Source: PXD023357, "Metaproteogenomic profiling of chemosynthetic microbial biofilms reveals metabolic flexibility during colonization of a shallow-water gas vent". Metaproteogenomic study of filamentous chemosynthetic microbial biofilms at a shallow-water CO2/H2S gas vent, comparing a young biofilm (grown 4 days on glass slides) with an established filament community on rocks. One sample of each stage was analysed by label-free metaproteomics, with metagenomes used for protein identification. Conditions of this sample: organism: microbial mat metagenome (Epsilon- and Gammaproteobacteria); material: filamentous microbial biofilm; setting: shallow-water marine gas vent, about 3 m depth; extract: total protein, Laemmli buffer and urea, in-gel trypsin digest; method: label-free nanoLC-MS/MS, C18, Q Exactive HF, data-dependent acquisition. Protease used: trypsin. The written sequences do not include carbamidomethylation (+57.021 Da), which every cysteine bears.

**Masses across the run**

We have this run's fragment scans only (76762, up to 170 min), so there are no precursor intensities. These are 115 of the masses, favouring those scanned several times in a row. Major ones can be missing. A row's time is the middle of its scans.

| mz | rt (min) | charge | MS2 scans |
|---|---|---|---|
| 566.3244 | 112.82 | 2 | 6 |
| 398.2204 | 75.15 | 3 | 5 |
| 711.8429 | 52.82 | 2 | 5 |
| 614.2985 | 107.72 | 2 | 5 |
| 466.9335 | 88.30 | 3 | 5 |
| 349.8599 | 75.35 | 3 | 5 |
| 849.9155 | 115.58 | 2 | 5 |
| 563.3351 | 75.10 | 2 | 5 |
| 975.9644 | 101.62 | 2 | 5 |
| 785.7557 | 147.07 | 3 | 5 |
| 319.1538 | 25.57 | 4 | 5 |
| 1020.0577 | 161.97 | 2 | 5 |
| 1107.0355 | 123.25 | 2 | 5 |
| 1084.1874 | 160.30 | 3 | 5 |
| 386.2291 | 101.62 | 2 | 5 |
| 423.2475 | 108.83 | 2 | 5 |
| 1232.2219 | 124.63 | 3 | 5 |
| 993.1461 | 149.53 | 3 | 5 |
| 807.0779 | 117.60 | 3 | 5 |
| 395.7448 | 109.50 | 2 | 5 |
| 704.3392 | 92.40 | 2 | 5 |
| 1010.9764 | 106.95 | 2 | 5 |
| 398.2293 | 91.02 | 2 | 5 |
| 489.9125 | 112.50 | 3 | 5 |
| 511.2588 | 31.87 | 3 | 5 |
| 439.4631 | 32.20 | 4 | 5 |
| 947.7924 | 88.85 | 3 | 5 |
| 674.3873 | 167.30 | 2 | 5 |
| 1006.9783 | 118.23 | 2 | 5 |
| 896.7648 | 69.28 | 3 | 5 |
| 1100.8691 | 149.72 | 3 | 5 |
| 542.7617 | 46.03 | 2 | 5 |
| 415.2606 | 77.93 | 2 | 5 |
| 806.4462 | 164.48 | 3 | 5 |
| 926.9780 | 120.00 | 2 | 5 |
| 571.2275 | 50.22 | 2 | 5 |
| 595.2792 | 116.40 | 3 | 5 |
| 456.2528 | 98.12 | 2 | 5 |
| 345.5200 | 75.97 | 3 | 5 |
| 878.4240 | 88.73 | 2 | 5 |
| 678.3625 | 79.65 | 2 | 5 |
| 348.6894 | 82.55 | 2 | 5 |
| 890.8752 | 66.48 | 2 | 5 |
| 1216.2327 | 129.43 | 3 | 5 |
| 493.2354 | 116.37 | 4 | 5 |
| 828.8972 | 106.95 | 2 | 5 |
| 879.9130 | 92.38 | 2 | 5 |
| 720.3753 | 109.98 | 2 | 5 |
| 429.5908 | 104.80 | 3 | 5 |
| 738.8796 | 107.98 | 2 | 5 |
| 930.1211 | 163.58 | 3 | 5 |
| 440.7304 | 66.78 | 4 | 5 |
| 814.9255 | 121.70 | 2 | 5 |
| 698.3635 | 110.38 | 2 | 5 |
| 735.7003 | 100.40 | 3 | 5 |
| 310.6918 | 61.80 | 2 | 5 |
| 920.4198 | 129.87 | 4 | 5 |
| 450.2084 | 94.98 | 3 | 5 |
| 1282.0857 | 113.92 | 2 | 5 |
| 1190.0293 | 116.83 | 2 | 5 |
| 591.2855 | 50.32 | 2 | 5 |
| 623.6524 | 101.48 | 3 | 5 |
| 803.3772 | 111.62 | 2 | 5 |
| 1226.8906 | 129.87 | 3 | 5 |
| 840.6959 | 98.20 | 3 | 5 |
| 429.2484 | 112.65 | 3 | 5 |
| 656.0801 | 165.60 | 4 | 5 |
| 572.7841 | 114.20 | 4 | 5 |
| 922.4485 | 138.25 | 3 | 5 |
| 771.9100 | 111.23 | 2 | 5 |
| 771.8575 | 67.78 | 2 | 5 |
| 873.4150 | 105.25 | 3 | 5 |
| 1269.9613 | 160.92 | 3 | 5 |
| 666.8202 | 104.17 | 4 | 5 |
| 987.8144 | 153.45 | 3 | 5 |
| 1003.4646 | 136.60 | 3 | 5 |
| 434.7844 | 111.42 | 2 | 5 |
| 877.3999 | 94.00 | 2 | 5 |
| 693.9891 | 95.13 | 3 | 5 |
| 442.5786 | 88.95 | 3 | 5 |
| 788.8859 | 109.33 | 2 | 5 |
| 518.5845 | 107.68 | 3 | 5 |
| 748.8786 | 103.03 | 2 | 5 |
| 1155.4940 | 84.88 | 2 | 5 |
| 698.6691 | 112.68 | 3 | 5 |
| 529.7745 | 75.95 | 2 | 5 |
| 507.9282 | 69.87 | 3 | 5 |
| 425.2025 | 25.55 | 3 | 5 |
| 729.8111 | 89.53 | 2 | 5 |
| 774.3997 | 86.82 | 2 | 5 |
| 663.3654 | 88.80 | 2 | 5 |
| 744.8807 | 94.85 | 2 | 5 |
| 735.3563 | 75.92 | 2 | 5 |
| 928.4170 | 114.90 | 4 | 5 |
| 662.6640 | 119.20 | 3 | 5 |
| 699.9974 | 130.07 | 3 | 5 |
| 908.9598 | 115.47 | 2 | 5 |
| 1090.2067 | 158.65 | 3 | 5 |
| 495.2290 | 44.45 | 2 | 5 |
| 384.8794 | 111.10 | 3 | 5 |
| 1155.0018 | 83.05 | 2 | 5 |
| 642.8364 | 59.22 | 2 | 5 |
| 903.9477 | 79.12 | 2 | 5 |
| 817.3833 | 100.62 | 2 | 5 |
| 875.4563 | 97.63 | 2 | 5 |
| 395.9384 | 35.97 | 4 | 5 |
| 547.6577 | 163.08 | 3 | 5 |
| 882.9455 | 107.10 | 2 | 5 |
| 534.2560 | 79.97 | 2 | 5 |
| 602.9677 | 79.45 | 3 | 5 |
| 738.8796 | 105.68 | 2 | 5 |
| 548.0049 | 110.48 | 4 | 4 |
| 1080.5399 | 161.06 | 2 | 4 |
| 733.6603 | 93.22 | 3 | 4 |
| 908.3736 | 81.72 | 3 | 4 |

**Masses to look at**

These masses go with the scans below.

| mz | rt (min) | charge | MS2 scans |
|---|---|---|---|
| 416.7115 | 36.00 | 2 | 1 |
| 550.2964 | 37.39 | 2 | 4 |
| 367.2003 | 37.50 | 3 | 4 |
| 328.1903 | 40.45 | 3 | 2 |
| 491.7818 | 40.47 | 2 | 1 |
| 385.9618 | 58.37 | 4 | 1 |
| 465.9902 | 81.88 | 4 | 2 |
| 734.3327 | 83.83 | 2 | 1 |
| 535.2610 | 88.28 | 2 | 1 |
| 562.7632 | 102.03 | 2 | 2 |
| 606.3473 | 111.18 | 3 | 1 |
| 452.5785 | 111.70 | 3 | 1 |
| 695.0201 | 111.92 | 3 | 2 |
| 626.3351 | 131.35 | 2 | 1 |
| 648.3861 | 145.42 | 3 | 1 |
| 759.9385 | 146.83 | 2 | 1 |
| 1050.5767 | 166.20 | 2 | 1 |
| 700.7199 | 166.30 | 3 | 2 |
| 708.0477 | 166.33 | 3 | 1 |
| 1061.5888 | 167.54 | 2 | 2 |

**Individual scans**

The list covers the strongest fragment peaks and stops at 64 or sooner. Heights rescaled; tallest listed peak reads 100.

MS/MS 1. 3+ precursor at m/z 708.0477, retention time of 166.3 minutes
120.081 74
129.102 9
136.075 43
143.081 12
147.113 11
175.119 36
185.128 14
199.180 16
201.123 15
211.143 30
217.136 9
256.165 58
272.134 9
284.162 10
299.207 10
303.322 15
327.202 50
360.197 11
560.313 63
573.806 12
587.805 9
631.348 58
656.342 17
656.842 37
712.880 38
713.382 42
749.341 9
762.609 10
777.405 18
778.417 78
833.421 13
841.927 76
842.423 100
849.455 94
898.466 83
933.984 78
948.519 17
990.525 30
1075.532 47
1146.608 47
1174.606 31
Possible sequences: no confident match

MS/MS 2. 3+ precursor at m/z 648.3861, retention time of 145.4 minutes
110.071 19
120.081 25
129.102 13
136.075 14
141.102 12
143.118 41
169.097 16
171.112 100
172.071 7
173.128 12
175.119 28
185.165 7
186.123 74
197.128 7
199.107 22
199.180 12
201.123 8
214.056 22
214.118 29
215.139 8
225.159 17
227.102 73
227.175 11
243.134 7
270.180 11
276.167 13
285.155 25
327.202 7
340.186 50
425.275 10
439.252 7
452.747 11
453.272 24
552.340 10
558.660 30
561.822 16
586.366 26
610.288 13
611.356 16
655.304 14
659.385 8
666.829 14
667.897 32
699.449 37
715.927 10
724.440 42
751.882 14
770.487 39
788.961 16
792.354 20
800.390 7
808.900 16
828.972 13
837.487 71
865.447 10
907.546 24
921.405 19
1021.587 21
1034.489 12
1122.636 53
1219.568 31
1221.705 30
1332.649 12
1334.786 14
Possible sequences:
* VAVPEILVTNHAIANLIR, almost certain
What each peak is: immonium H 110.071 | a2+ 143.118 | b2+ 171.112 | internal-VT-CO 173.128 | y1+ 175.119 | internal-VP 197.128 | internal-PE-CO 199.107 | internal-IL-CO 199.180 | internal-VT 201.123 | internal-EI-CO 215.139 | internal-PE 227.102 | internal-IL 227.175 | internal-EI 243.134 | b3+ 270.180 | internal-PEI 340.186 | internal-VPEI 439.252 | internal-PEIL 453.272 | internal-PEILV 552.340 | y15+++ 558.660 | y10++ 561.822 | y5+ 586.366 | y11++ 611.356 | y12-NH3++ 659.385 | y12++ 667.897 | y6+ 699.449 | y13-NH3++ 715.927 | y13++ 724.440 | y7+ 770.487 | y14++ 788.961 | y15-NH3++ 828.972 | y15++ 837.487 | y8+ 907.546 | y9+ 1021.587 | y10+ 1122.636 | y11+ 1221.705 | y12+ 1334.786

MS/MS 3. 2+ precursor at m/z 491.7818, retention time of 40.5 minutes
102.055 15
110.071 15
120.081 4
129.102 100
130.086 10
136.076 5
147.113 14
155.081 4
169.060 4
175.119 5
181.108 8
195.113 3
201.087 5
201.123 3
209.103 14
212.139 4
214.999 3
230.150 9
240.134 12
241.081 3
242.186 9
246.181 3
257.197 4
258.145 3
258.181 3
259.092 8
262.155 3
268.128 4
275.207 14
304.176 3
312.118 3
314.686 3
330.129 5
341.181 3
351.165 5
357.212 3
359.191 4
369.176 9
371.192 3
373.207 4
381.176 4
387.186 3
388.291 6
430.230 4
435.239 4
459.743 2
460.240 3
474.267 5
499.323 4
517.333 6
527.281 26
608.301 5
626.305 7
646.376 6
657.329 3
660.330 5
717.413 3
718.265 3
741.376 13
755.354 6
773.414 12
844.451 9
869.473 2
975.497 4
Possible sequences:
* LKDVPGPEK, almost certain
What each peak is: immonium E 102.055 | y1-H2O+ 129.102 | y1-NH3+ 130.086 | y1+ 147.113 | b2+ 242.186 | y2-H2O+ 258.145 | b3+ 357.212 | y7++ 371.192 | y3+ 373.207 | y4+ 430.230 | y8++ 435.239 | y5+ 527.281 | y7+ 741.376 | y8+ 869.473

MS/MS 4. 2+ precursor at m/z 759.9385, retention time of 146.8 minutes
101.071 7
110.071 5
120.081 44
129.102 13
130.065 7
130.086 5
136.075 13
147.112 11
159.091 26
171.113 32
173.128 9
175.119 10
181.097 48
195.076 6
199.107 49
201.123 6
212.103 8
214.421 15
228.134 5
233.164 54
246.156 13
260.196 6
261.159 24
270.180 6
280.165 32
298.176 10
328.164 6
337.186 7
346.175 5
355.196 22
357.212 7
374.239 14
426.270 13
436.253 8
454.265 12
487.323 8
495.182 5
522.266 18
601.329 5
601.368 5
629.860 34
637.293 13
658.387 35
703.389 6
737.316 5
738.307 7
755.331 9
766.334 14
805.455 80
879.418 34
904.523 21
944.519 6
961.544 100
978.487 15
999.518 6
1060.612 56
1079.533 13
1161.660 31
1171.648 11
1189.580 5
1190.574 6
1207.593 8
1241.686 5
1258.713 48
Possible sequences:
* IFPTVGVFGNLNLK, almost certain
What each peak is: immonium F 120.081 | y1-H2O+ 129.102 | y1-NH3+ 130.086 | y1+ 147.112 | internal-PT-CO 171.113 | internal-TV-CO 173.128 | internal-PT-H2O 181.097 | internal-PT 199.107 | internal-TV 201.123 | internal-NL 228.134 | a2+ 233.164 | y2+ 260.196 | b2+ 261.159 | internal-PTV-H2O 280.165 | internal-PTV 298.176 | internal-FPT-H2O 328.164 | internal-FPT 346.175 | internal-PTVG 355.196 | y3-NH3+ 357.212 | y3+ 374.239 | internal-PTVGV 454.265 | y4+ 487.323 | internal-PTVGVF 601.329 | y5+ 601.368 | y12++ 629.860 | y6+ 658.387 | y13++ 703.389 | y7+ 805.455 | y8+ 904.523 | y9-NH3+ 944.519 | y9+ 961.544 | y10+ 1060.612 | y11+ 1161.660 | y12+ 1258.713

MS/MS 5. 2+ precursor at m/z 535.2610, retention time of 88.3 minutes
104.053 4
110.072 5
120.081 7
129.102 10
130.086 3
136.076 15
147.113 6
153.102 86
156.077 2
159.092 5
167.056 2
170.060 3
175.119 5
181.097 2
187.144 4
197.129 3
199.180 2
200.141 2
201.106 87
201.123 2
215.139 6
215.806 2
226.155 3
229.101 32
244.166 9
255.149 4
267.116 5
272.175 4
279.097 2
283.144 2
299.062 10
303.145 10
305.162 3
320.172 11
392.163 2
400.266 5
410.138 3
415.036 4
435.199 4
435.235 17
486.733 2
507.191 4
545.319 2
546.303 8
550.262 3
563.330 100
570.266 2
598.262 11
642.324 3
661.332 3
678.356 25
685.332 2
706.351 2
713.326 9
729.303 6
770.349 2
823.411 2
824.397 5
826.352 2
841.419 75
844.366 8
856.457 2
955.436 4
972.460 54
Possible sequences:
* PMYDYRPK, almost certain
What each peak is: immonium M 104.053 | y1-H2O+ 129.102 | y1-NH3+ 130.086 | immonium Y 136.076 | y1+ 147.113 | a2+ 201.106 | y2-H2O+ 226.155 | b2+ 229.101 | y2+ 244.166 | internal-YD 279.097 | internal-YR 320.172 | b3+ 392.163 | y3+ 400.266 | internal-MYD 410.138 | internal-DYR 435.199 | y7++ 486.733 | b4+ 507.191 | y4-H2O+ 545.319 | y4-NH3+ 546.303 | y4+ 563.330 | internal-YDYR 598.262 | y5-NH3+ 661.332 | y5+ 678.356 | y6-H2O+ 823.411 | y6-NH3+ 824.397 | b6+ 826.352 | y6+ 841.419 | y7-NH3+ 955.436 | y7+ 972.460

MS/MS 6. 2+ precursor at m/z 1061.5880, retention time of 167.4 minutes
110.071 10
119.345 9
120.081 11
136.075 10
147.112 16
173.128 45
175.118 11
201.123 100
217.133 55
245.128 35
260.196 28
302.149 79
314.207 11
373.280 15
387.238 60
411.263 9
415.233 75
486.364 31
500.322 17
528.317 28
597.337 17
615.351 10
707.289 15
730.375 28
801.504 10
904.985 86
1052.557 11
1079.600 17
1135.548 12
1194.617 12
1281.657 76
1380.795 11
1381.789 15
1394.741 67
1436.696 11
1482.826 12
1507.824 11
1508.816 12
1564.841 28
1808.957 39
Possible sequences:
* SLIPFGLLSDYDSEVLLLK, almost certain
What each peak is: immonium F 120.081 | immonium Y 136.075 | y1+ 147.112 | a2+ 173.128 | b2+ 201.123 | internal-PF-CO 217.133 | internal-PF 245.128 | y2+ 260.196 | internal-PFG 302.149 | b3+ 314.207 | y3+ 373.280 | b4+ 411.263 | internal-IPFG 415.233 | y4+ 486.364 | internal-PFGLL 528.317 | b6-H2O+ 597.337 | b6+ 615.351 | y7+ 801.504 | y16++ 904.985 | y9+ 1079.600 | y10+ 1194.617 | y11+ 1281.657 | y12+ 1394.741 | y13+ 1507.824 | y13+ iso1 1508.816 | y14+ 1564.841 | y16+ 1808.957

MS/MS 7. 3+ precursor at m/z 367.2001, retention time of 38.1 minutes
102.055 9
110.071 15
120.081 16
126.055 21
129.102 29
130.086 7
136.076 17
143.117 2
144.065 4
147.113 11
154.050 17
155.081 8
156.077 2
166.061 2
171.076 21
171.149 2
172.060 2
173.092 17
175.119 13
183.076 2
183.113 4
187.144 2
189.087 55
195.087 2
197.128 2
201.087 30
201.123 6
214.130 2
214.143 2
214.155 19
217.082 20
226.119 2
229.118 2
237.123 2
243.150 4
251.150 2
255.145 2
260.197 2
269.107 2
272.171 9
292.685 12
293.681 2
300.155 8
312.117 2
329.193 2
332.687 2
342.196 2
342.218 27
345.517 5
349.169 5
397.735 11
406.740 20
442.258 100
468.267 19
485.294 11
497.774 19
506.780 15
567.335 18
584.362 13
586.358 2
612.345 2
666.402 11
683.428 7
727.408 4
Possible sequences:
* SEAQ[Deamidated]VVGRPR, almost certain
What each peak is: immonium E 102.055 | internal-EA-CO 173.092 | y1+ 175.119 | internal-EA-H2O 183.076 | a2+ 189.087 | internal-EA 201.087 | internal-Q[Deamidated]V-CO 201.123 | internal-GR 214.130 | b2+ 217.082 | internal-Q[Deamidated]V 229.118 | y4++ 243.150 | y2-NH3+ 255.145 | y2+ 272.171 | y5++ 292.685 | internal-AQ[Deamidated]V 300.155 | y6++ 342.218 | y7++ 406.740 | y8++ 442.258 | y4-NH3+ 468.267 | y4+ 485.294 | y9-H2O++ 497.774 | y9++ 506.780 | y5-NH3+ 567.335 | y5+ 584.362 | y6-NH3+ 666.402 | y6+ 683.428

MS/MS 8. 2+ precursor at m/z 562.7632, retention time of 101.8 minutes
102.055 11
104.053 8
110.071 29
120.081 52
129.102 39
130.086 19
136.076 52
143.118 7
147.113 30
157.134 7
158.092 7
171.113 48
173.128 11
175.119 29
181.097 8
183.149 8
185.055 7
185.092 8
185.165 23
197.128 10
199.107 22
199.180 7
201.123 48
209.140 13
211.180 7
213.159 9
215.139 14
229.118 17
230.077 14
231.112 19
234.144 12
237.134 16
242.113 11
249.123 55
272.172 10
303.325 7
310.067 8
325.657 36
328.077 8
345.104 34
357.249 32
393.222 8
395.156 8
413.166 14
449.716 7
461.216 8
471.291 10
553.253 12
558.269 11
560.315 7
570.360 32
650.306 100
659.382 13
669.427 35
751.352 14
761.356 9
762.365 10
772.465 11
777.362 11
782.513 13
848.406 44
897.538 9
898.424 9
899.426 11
Possible sequences:
* EFPTPCAFR, almost certain
What each peak is: a1+ 102.055 | immonium F 120.081 | y1-NH3+ 158.092 | y1+ 175.119 | a2+ 249.123 | y5++ 325.657 | y3+ 393.222 | y4+ 553.253 | y5+ 650.306 | y6+ 751.352 | y7+ 848.406

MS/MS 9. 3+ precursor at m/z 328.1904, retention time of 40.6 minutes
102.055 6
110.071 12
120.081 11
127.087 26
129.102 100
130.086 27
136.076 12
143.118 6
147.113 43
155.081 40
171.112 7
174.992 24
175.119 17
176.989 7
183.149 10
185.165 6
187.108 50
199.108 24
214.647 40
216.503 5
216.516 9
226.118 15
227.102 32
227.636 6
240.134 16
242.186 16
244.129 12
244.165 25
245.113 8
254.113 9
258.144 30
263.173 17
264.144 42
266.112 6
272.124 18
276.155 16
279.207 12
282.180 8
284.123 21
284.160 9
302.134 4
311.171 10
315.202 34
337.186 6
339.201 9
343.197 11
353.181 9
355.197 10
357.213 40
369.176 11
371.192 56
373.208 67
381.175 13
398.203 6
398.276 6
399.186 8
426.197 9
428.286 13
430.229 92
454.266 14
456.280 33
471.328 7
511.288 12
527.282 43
Same neutral mass as scan 3, in a different charge state and at about the same time. Shared peaks include scan 3's b2+, b3+, y1+, y3+, y4+, y5+ and y7++.
Possible sequences:
* LKDVPGPEK, almost certain
What each peak is: immonium E 102.055 | internal-PG-CO 127.087 | y1-H2O+ 129.102 | y1-NH3+ 130.086 | y1+ 147.113 | internal-PG 155.081 | y3++ 187.108 | internal-PE-CO 199.108 | internal-PE 227.102 | b2+ 242.186 | internal-KD 244.129 | y2-H2O+ 258.144 | y5++ 264.144 | internal-GPE-H2O 266.112 | y2+ 276.155 | internal-GPE 284.123 | b3-H2O+ 339.201 | internal-KDV 343.197 | y3-H2O+ 355.197 | b3+ 357.213 | internal-DVPG 369.176 | y7++ 371.192 | y3+ 373.208 | internal-PGPE 381.175 | a4+ 428.286 | y4+ 430.229 | b4+ 456.280 | y5+ 527.282

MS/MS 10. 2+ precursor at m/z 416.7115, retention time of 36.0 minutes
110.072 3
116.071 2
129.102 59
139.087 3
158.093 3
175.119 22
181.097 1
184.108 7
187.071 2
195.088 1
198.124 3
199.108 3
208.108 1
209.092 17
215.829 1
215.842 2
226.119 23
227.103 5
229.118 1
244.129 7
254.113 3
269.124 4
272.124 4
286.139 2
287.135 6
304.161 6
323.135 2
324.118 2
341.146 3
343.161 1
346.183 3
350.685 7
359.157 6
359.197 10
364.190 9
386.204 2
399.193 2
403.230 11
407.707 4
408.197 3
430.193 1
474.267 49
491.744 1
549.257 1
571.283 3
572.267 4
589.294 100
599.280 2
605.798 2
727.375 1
Possible sequences:
* DKDAVER, almost certain
What each peak is: y1-NH3+ 158.093 | y1+ 175.119 | internal-DA 187.071 | b2-H2O+ 226.119 | b2-NH3+ 227.103 | internal-VE 229.118 | b2+ 244.129 | internal-DAV 286.139 | y2-NH3+ 287.135 | y2+ 304.161 | b3-H2O+ 341.146 | y6-NH3++ 350.685 | b3+ 359.157 | y6++ 359.197 | y3-NH3+ 386.204 | y3+ 403.230 | precursor-H2O++ 407.707 | precursor-NH3++ 408.197 | b4+ 430.193 | y4+ 474.267 | y5-H2O+ 571.283 | y5-NH3+ 572.267 | y5+ 589.294

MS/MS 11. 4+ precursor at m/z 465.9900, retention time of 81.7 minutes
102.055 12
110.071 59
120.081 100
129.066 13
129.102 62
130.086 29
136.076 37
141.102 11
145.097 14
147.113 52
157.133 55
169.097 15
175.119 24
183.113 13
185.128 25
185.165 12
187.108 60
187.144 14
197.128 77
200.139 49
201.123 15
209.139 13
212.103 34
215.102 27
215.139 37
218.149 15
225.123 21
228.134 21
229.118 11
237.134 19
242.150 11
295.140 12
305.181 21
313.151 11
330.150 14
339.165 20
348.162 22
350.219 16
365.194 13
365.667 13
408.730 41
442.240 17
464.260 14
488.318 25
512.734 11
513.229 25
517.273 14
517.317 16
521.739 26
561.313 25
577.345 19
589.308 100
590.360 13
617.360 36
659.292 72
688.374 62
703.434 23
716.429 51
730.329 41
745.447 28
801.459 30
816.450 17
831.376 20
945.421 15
Possible sequences:
* ELNIHVLPNTAGCHSAK, almost certain
What each peak is: a1+ 102.055 | immonium H 110.071 | internal-AG 129.066 | y1-H2O+ 129.102 | y1-NH3+ 130.086 | y1+ 147.113 | y2-H2O+ 200.139 | y2-NH3+ 201.123 | internal-HV-CO 209.139 | internal-PN 212.103 | a2+ 215.139 | y2+ 218.149 | b2-H2O+ 225.123 | internal-LN 228.134 | internal-HV 237.134 | internal-PNT-H2O 295.140 | y3+ 305.181 | internal-PNT 313.151 | y6++ 330.150 | b3-H2O+ 339.165 | y10+++ 348.162 | internal-IHV 350.219 | internal-NIH 365.194 | y7++ 365.667 | y4+ 442.240 | internal-NIHV 464.260 | y10-H2O++ 512.734 | y10-NH3++ 513.229 | y10++ 521.739 | b5-H2O+ 589.308 | y6+ 659.292 | b6-H2O+ 688.374 | y7+ 730.329 | b7-H2O+ 801.459 | y8+ 831.376 | y9+ 945.421

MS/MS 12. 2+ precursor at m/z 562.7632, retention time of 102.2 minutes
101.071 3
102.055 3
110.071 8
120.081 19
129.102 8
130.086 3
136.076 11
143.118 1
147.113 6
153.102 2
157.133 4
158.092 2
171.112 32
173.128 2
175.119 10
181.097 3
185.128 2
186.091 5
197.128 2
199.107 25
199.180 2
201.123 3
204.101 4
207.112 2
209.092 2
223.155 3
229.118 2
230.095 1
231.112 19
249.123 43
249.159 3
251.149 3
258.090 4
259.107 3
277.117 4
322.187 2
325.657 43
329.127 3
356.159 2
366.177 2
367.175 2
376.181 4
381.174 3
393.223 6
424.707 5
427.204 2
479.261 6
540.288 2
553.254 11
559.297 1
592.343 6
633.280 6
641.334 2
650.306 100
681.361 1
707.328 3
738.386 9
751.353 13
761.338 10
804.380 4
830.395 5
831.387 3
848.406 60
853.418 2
The same precursor as scan 8 and at about the same time. The peaks in common include scan 8's y1+, y3+, y4+, y5+, y5++, y6+ and y7+.
Possible sequences:
* EFPTPCAFR, almost certain
What each peak is: a1+ 102.055 | immonium F 120.081 | y1-NH3+ 158.092 | internal-PT-CO 171.112 | y1+ 175.119 | internal-PT-H2O 181.097 | internal-PT 199.107 | internal-PC-CO 230.095 | a2+ 249.123 | internal-PC 258.090 | b2-H2O+ 259.107 | b2+ 277.117 | y2+ 322.187 | y5++ 325.657 | internal-PCA 329.127 | b3-H2O+ 356.159 | y6-H2O++ 367.175 | y6++ 376.181 | y3+ 393.223 | y7++ 424.707 | y4+ 553.254 | y5-NH3+ 633.280 | y5+ 650.306 | y6+ 751.353 | y7-H2O+ 830.395 | y7-NH3+ 831.387 | y7+ 848.406

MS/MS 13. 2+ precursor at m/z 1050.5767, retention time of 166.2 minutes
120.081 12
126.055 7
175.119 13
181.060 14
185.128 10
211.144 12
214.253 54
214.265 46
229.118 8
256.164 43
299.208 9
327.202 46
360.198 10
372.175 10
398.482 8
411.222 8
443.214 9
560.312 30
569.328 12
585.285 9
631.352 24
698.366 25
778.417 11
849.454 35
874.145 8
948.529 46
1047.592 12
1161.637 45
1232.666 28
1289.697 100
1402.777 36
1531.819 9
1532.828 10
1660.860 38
Possible sequences:
* AAIAIEELGANVVAFASLANR, about even
* AALAIEELGANVVAFASLANR, about even
What each peak is for the first candidate: immonium F 120.081 | y1+ 175.119 | internal-AI 185.128 | b3+ 256.164 | a4+ 299.208 | b4+ 327.202 | y3+ 360.198 | internal-IEE 372.175 | internal-AIEE 443.214 | y5+ 560.312 | b6+ 569.328 | y6+ 631.352 | b7+ 698.366 | y7+ 778.417 | y8+ 849.454 | y9+ 948.529 | y10+ 1047.592 | y11+ 1161.637 | y12+ 1232.666 | y13+ 1289.697 | y14+ 1402.777 | y15+ 1531.819 | y15+ iso1 1532.828 | y16+ 1660.860

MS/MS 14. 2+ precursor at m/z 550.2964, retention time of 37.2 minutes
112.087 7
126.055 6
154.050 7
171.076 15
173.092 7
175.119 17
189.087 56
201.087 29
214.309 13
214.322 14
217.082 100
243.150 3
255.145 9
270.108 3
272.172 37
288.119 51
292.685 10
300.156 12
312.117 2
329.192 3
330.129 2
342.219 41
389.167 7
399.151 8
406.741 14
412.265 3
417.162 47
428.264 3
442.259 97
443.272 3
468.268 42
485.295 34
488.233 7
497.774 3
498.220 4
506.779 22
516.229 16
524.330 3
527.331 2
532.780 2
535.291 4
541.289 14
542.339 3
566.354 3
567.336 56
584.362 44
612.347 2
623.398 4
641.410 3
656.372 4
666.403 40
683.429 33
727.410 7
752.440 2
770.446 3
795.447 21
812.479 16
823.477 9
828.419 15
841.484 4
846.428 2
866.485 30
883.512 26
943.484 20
The same neutral mass as scan 7, in a different charge state. Shared peaks include scan 7's y4+, y5+, y5++, y6+, y6++, y7++, y8++ and y9++.
Possible sequences:
* SEAQ[Deamidated]VVGRPR, almost certain
What each peak is: immonium R-NH3 112.087 | internal-EA-CO 173.092 | y1+ 175.119 | a2+ 189.087 | internal-EA 201.087 | b2+ 217.082 | y2-NH3+ 255.145 | b3-H2O+ 270.108 | y2+ 272.172 | b3+ 288.119 | y5++ 292.685 | internal-AQ[Deamidated]V 300.156 | internal-EAQ[Deamidated]-H2O 312.117 | internal-EAQ[Deamidated] 330.129 | y6++ 342.219 | a4+ 389.167 | b4-H2O+ 399.151 | y7++ 406.741 | internal-VVGR 412.265 | b4+ 417.162 | y8++ 442.259 | y4-NH3+ 468.268 | y4+ 485.295 | a5+ 488.233 | y9-H2O++ 497.774 | b5-H2O+ 498.220 | y9++ 506.779 | b5+ 516.229 | precursor-H2O++ 541.289 | y5-NH3+ 567.336 | y5+ 584.362 | y6-NH3+ 666.403 | y6+ 683.429 | y7-NH3+ 795.447 | y7+ 812.479 | b8+ 828.419 | y8-NH3+ 866.485 | y8+ 883.512

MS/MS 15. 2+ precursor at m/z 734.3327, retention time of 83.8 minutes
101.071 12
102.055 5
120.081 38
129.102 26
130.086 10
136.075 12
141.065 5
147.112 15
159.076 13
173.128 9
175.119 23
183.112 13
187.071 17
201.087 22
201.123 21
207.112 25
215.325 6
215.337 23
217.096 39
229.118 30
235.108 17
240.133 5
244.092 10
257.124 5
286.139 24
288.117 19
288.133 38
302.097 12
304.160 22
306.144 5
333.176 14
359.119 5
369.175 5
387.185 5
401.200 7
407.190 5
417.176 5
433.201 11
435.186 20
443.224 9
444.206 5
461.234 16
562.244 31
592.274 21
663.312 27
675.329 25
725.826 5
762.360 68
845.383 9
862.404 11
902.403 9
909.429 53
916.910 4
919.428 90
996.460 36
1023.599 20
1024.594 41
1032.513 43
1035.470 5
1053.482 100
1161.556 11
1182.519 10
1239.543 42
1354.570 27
Possible sequences:
* LDGEGSFSIEEER, almost certain
What each peak is: immonium E 102.055 | immonium F 120.081 | internal-GE-CO 159.076 | y1+ 175.119 | internal-GE 187.071 | a2+ 201.123 | internal-SF-CO 207.112 | internal-SF-H2O 217.096 | b2+ 229.118 | internal-SF 235.108 | internal-GEG 244.092 | b3+ 286.139 | internal-DGE 302.097 | y2+ 304.160 | internal-DGEG 359.119 | y3+ 433.201 | y4+ 562.244 | y5+ 675.329 | y6+ 762.360 | y7+ 909.429 | y8+ 996.460 | y9+ 1053.482 | y10+ 1182.519 | y11+ 1239.543 | y12+ 1354.570

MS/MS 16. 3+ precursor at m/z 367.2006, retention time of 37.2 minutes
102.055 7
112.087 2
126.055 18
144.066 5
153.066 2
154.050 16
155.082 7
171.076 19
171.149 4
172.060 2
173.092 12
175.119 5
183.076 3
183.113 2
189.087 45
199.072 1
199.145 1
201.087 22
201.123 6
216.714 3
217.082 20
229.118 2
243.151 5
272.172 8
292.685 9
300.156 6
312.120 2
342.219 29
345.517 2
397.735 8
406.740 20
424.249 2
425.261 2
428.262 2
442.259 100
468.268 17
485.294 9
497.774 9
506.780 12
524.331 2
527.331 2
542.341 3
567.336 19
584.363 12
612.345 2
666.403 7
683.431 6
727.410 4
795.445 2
Same precursor as scan 7. The peaks in common include scan 7's y4++, y5+, y5++, y6+, y6++, y7++, y8++ and y9++.
Possible sequences:
* SEAQ[Deamidated]VVGRPR, almost certain
What each peak is: immonium E 102.055 | immonium R-NH3 112.087 | internal-VV-CO 171.149 | internal-EA-CO 173.092 | y1+ 175.119 | internal-EA-H2O 183.076 | a2+ 189.087 | b2-H2O+ 199.072 | internal-VV 199.145 | internal-EA 201.087 | internal-Q[Deamidated]V-CO 201.123 | b2+ 217.082 | internal-Q[Deamidated]V 229.118 | y4++ 243.151 | y2+ 272.172 | y5++ 292.685 | internal-AQ[Deamidated]V 300.156 | y6++ 342.219 | y7++ 406.740 | y8++ 442.259 | y4-NH3+ 468.268 | y4+ 485.294 | y9-H2O++ 497.774 | y9++ 506.780 | y5-NH3+ 567.336 | y5+ 584.363 | y6-NH3+ 666.403 | y6+ 683.431 | y7-NH3+ 795.445

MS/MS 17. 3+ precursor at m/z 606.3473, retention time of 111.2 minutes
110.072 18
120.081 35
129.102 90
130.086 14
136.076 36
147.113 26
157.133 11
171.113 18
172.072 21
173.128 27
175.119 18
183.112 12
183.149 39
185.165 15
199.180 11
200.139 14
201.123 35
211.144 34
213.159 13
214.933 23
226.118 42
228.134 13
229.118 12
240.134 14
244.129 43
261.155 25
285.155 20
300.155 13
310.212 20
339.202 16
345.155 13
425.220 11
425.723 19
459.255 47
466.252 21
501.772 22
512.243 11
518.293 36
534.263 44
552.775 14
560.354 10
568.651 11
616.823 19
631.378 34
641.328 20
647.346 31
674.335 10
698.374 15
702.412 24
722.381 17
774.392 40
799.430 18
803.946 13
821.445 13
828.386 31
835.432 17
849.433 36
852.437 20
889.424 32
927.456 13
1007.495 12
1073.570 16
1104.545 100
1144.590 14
Possible sequences:
* IPLVIHEQNAAIGSLNK, almost certain
What each peak is: immonium H 110.072 | y1-H2O+ 129.102 | y1-NH3+ 130.086 | y1+ 147.113 | a2+ 183.149 | b2+ 211.144 | y2-NH3+ 244.129 | y2+ 261.155 | internal-PLV 310.212 | y5+ 518.293 | internal-PLVIH 560.354 | y16+++ 568.651 | y6+ 631.378 | y12++ 641.328 | y7+ 702.412 | y15++ 803.946 | y11+ 1144.590

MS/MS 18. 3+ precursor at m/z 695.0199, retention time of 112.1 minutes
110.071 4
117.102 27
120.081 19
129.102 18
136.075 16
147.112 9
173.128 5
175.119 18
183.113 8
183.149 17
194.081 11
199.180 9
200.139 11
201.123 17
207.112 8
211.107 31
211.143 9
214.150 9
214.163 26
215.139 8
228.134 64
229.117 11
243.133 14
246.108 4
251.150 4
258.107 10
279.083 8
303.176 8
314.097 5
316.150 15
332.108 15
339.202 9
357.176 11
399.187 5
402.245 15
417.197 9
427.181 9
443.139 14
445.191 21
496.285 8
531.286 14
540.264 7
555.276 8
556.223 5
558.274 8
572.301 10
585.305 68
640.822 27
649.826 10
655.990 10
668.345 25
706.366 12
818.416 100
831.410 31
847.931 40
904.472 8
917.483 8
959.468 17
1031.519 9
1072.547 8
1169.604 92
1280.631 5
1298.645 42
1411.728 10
Possible sequences:
* VQENDLVEPLNYHEVQR picked at isotope +1, highly likely
What each peak is: immonium H 110.071 | immonium Y 136.075 | y1+ 175.119 | a2+ 200.139 | b2-NH3+ 211.107 | b2+ 228.134 | y2+ 303.176 | b3+ 357.176 | y3+ 402.245 | y4+ 531.286 | y5+ 668.345 | y6+ 831.410

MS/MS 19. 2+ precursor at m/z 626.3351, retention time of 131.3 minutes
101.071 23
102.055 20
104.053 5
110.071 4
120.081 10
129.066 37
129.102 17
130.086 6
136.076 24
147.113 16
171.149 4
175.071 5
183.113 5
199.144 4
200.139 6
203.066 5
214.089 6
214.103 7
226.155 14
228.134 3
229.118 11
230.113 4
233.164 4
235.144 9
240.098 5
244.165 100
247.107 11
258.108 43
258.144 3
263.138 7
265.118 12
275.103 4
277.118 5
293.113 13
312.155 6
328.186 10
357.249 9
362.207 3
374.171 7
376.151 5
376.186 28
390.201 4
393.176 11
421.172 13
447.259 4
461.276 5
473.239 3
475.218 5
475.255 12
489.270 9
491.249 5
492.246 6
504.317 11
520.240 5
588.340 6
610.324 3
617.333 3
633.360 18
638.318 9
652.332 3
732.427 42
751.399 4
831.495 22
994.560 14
Possible sequences:
* GAEYVVEFIPK, almost certain
What each peak is: a2+ 101.071 | immonium E 102.055 | immonium F 120.081 | b2+ 129.066 | y1-H2O+ 129.102 | y1-NH3+ 130.086 | immonium Y 136.076 | y1+ 147.113 | internal-VV-CO 171.149 | internal-VV 199.144 | y2-H2O+ 226.155 | internal-VE 229.118 | a3+ 230.113 | internal-YV-CO 235.144 | b3-H2O+ 240.098 | y2+ 244.165 | b3+ 258.108 | internal-YV 263.138 | internal-EY-CO 265.118 | internal-EY-H2O 275.103 | internal-EF 277.118 | internal-EY 293.113 | internal-VVE 328.186 | y3+ 357.249 | internal-YVV 362.207 | internal-VEF 376.186 | internal-EFI 390.201 | a4+ 393.176 | b4+ 421.172 | internal-VVEF 475.255 | y8-NH3++ 489.270 | internal-EYVV 491.249 | a5+ 492.246 | y4+ 504.317 | b5+ 520.240 | precursor-H2O++ 617.333 | y5+ 633.360 | y6+ 732.427 | y7+ 831.495 | y8+ 994.560

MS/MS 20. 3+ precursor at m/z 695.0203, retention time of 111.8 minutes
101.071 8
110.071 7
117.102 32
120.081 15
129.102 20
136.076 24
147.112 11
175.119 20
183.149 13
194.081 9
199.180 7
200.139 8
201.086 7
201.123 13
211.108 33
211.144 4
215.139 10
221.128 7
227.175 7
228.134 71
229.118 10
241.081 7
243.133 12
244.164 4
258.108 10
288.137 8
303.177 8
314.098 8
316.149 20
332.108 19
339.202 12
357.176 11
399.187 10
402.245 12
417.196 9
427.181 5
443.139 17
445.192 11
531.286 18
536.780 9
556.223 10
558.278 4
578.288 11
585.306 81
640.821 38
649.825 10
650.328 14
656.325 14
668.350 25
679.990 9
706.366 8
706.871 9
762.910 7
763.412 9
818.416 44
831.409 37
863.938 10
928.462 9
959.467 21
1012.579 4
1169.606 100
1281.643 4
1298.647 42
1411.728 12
Possible sequences:
* VQENDLVEPLNYHEVQR picked at isotope +1, highly likely
What each peak is: immonium Q 101.071 | immonium H 110.071 | immonium Y 136.076 | y1+ 175.119 | a2+ 200.139 | b2-NH3+ 211.108 | b2+ 228.134 | y2+ 303.177 | b3+ 357.176 | y3+ 402.245 | y4+ 531.286 | y5+ 668.350 | y6+ 831.409

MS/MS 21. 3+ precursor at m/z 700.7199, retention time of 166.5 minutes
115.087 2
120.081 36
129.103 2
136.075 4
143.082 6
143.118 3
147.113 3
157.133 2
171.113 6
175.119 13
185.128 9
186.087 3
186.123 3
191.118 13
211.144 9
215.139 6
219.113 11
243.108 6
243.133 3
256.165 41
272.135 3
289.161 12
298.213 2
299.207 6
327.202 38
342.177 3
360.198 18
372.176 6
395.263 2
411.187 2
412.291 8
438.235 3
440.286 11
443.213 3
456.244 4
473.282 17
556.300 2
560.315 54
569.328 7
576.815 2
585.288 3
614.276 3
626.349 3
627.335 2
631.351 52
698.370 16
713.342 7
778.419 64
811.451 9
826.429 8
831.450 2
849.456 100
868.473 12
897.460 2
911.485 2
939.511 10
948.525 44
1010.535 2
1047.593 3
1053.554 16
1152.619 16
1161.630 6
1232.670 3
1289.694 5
Possible sequences:
* AAIAIEELGANVVAFASLANR, about even
* AALAIEELGANVVAFASLANR, about even
What each peak is for the first candidate: a2+ 115.087 | immonium F 120.081 | b2+ 143.082 | internal-LG-CO 143.118 | internal-AI-CO 157.133 | internal-LG 171.113 | y1+ 175.119 | internal-AI 185.128 | internal-AN 186.087 | internal-AF-CO 191.118 | internal-IE-CO 215.139 | internal-AF 219.113 | internal-GAN 243.108 | internal-IE 243.133 | b3+ 256.165 | y2-NH3+ 272.135 | y2+ 289.161 | internal-IAI 298.213 | a4+ 299.207 | b4+ 327.202 | internal-GANV 342.177 | y3+ 360.198 | internal-IEE 372.176 | a5+ 412.291 | b5+ 440.286 | internal-AIEE 443.213 | y4+ 473.282 | y5+ 560.315 | b6+ 569.328 | y6+ 631.351 | b7+ 698.370 | y7+ 778.419 | b8+ 811.451 | y8-H2O+ 831.450 | y8+ 849.456 | b9+ 868.473 | b10+ 939.511 | y9+ 948.525 | y10+ 1047.593 | b11+ 1053.554 | b12+ 1152.619 | y11+ 1161.630 | y12+ 1232.670 | y13+ 1289.694

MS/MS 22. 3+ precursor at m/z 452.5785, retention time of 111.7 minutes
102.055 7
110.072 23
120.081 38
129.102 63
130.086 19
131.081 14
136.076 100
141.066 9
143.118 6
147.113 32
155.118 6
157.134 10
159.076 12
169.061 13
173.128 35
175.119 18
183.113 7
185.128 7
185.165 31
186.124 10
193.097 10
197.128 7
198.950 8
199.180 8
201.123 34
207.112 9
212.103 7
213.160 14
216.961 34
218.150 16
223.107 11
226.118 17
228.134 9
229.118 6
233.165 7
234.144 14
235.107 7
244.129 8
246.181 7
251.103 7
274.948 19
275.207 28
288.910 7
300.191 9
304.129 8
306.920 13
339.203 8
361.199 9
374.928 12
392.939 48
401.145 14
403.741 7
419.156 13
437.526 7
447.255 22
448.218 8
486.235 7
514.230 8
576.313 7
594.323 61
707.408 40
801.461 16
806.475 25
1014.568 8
Possible sequences:
* EGYSIVIFGDKK, almost certain
What each peak is: a1+ 102.055 | immonium F 120.081 | y1-H2O+ 129.102 | y1-NH3+ 130.086 | immonium Y 136.076 | y1+ 147.113 | a2+ 159.076 | b2-H2O+ 169.061 | y2+ 275.207 | internal-SIV 300.191 | y7++ 403.741 | b4-H2O+ 419.156 | y4+ 447.255 | internal-FGDK 448.218 | y5-H2O+ 576.313 | y5+ 594.323 | y6+ 707.408 | y7+ 806.475

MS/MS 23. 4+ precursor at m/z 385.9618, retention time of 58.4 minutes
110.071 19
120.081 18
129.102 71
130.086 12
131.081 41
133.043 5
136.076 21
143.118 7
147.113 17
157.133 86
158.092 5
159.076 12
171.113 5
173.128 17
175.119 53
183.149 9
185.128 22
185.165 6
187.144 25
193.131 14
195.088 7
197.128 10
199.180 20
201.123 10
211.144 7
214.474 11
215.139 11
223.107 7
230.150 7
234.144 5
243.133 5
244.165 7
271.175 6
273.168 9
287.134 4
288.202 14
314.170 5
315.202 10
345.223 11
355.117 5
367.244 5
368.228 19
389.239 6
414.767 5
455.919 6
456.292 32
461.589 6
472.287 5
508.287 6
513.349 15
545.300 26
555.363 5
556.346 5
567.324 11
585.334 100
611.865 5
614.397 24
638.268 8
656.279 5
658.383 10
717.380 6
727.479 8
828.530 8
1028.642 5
Possible sequences:
* SACGHSLTLTKPLR, almost certain
What each peak is: immonium H 110.071 | a2+ 131.081 | immonium C(cam) 133.043 | y1-NH3+ 158.092 | b2+ 159.076 | y1+ 175.119 | y3++ 193.131 | y2-NH3+ 271.175 | y2+ 288.202 | internal-CGH 355.117 | y3-H2O+ 367.244 | y3-NH3+ 368.228 | y10+++ 389.239 | y7++ 414.767 | y12+++ 461.589 | y4+ 513.349 | y11++ 611.865 | y5+ 614.397 | y6+ 727.479 | y7+ 828.530 | y9+ 1028.642

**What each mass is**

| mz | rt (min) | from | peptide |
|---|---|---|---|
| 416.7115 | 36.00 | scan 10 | DKDAVER |
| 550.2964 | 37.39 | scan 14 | SEAQ[Deamidated]VVGRPR |
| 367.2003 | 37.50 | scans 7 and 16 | SEAQ[Deamidated]VVGRPR |
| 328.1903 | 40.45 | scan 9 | LKDVPGPEK |
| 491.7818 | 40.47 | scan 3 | LKDVPGPEK |
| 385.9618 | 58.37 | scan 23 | SACGHSLTLTKPLR |
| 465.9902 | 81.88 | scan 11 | ELNIHVLPNTAGCHSAK |
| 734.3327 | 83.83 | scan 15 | LDGEGSFSIEEER |
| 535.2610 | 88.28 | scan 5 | PMYDYRPK |
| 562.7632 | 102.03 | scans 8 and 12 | EFPTPCAFR |
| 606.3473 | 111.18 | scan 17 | IPLVIHEQNAAIGSLNK |
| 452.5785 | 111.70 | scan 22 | EGYSIVIFGDKK |
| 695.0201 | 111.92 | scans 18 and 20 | VQENDLVEPLNYHEVQR picked at isotope +1 |
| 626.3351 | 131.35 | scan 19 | GAEYVVEFIPK |
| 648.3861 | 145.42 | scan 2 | VAVPEILVTNHAIANLIR |
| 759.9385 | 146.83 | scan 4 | IFPTVGVFGNLNLK |
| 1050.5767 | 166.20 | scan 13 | AAIAIEELGANVVAFASLANR (I or L uncertain) |
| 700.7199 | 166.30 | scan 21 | AAIAIEELGANVVAFASLANR (I or L uncertain) |
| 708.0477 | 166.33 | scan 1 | unassigned |
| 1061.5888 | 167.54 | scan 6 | SLIPFGLLSDYDSEVLLLK |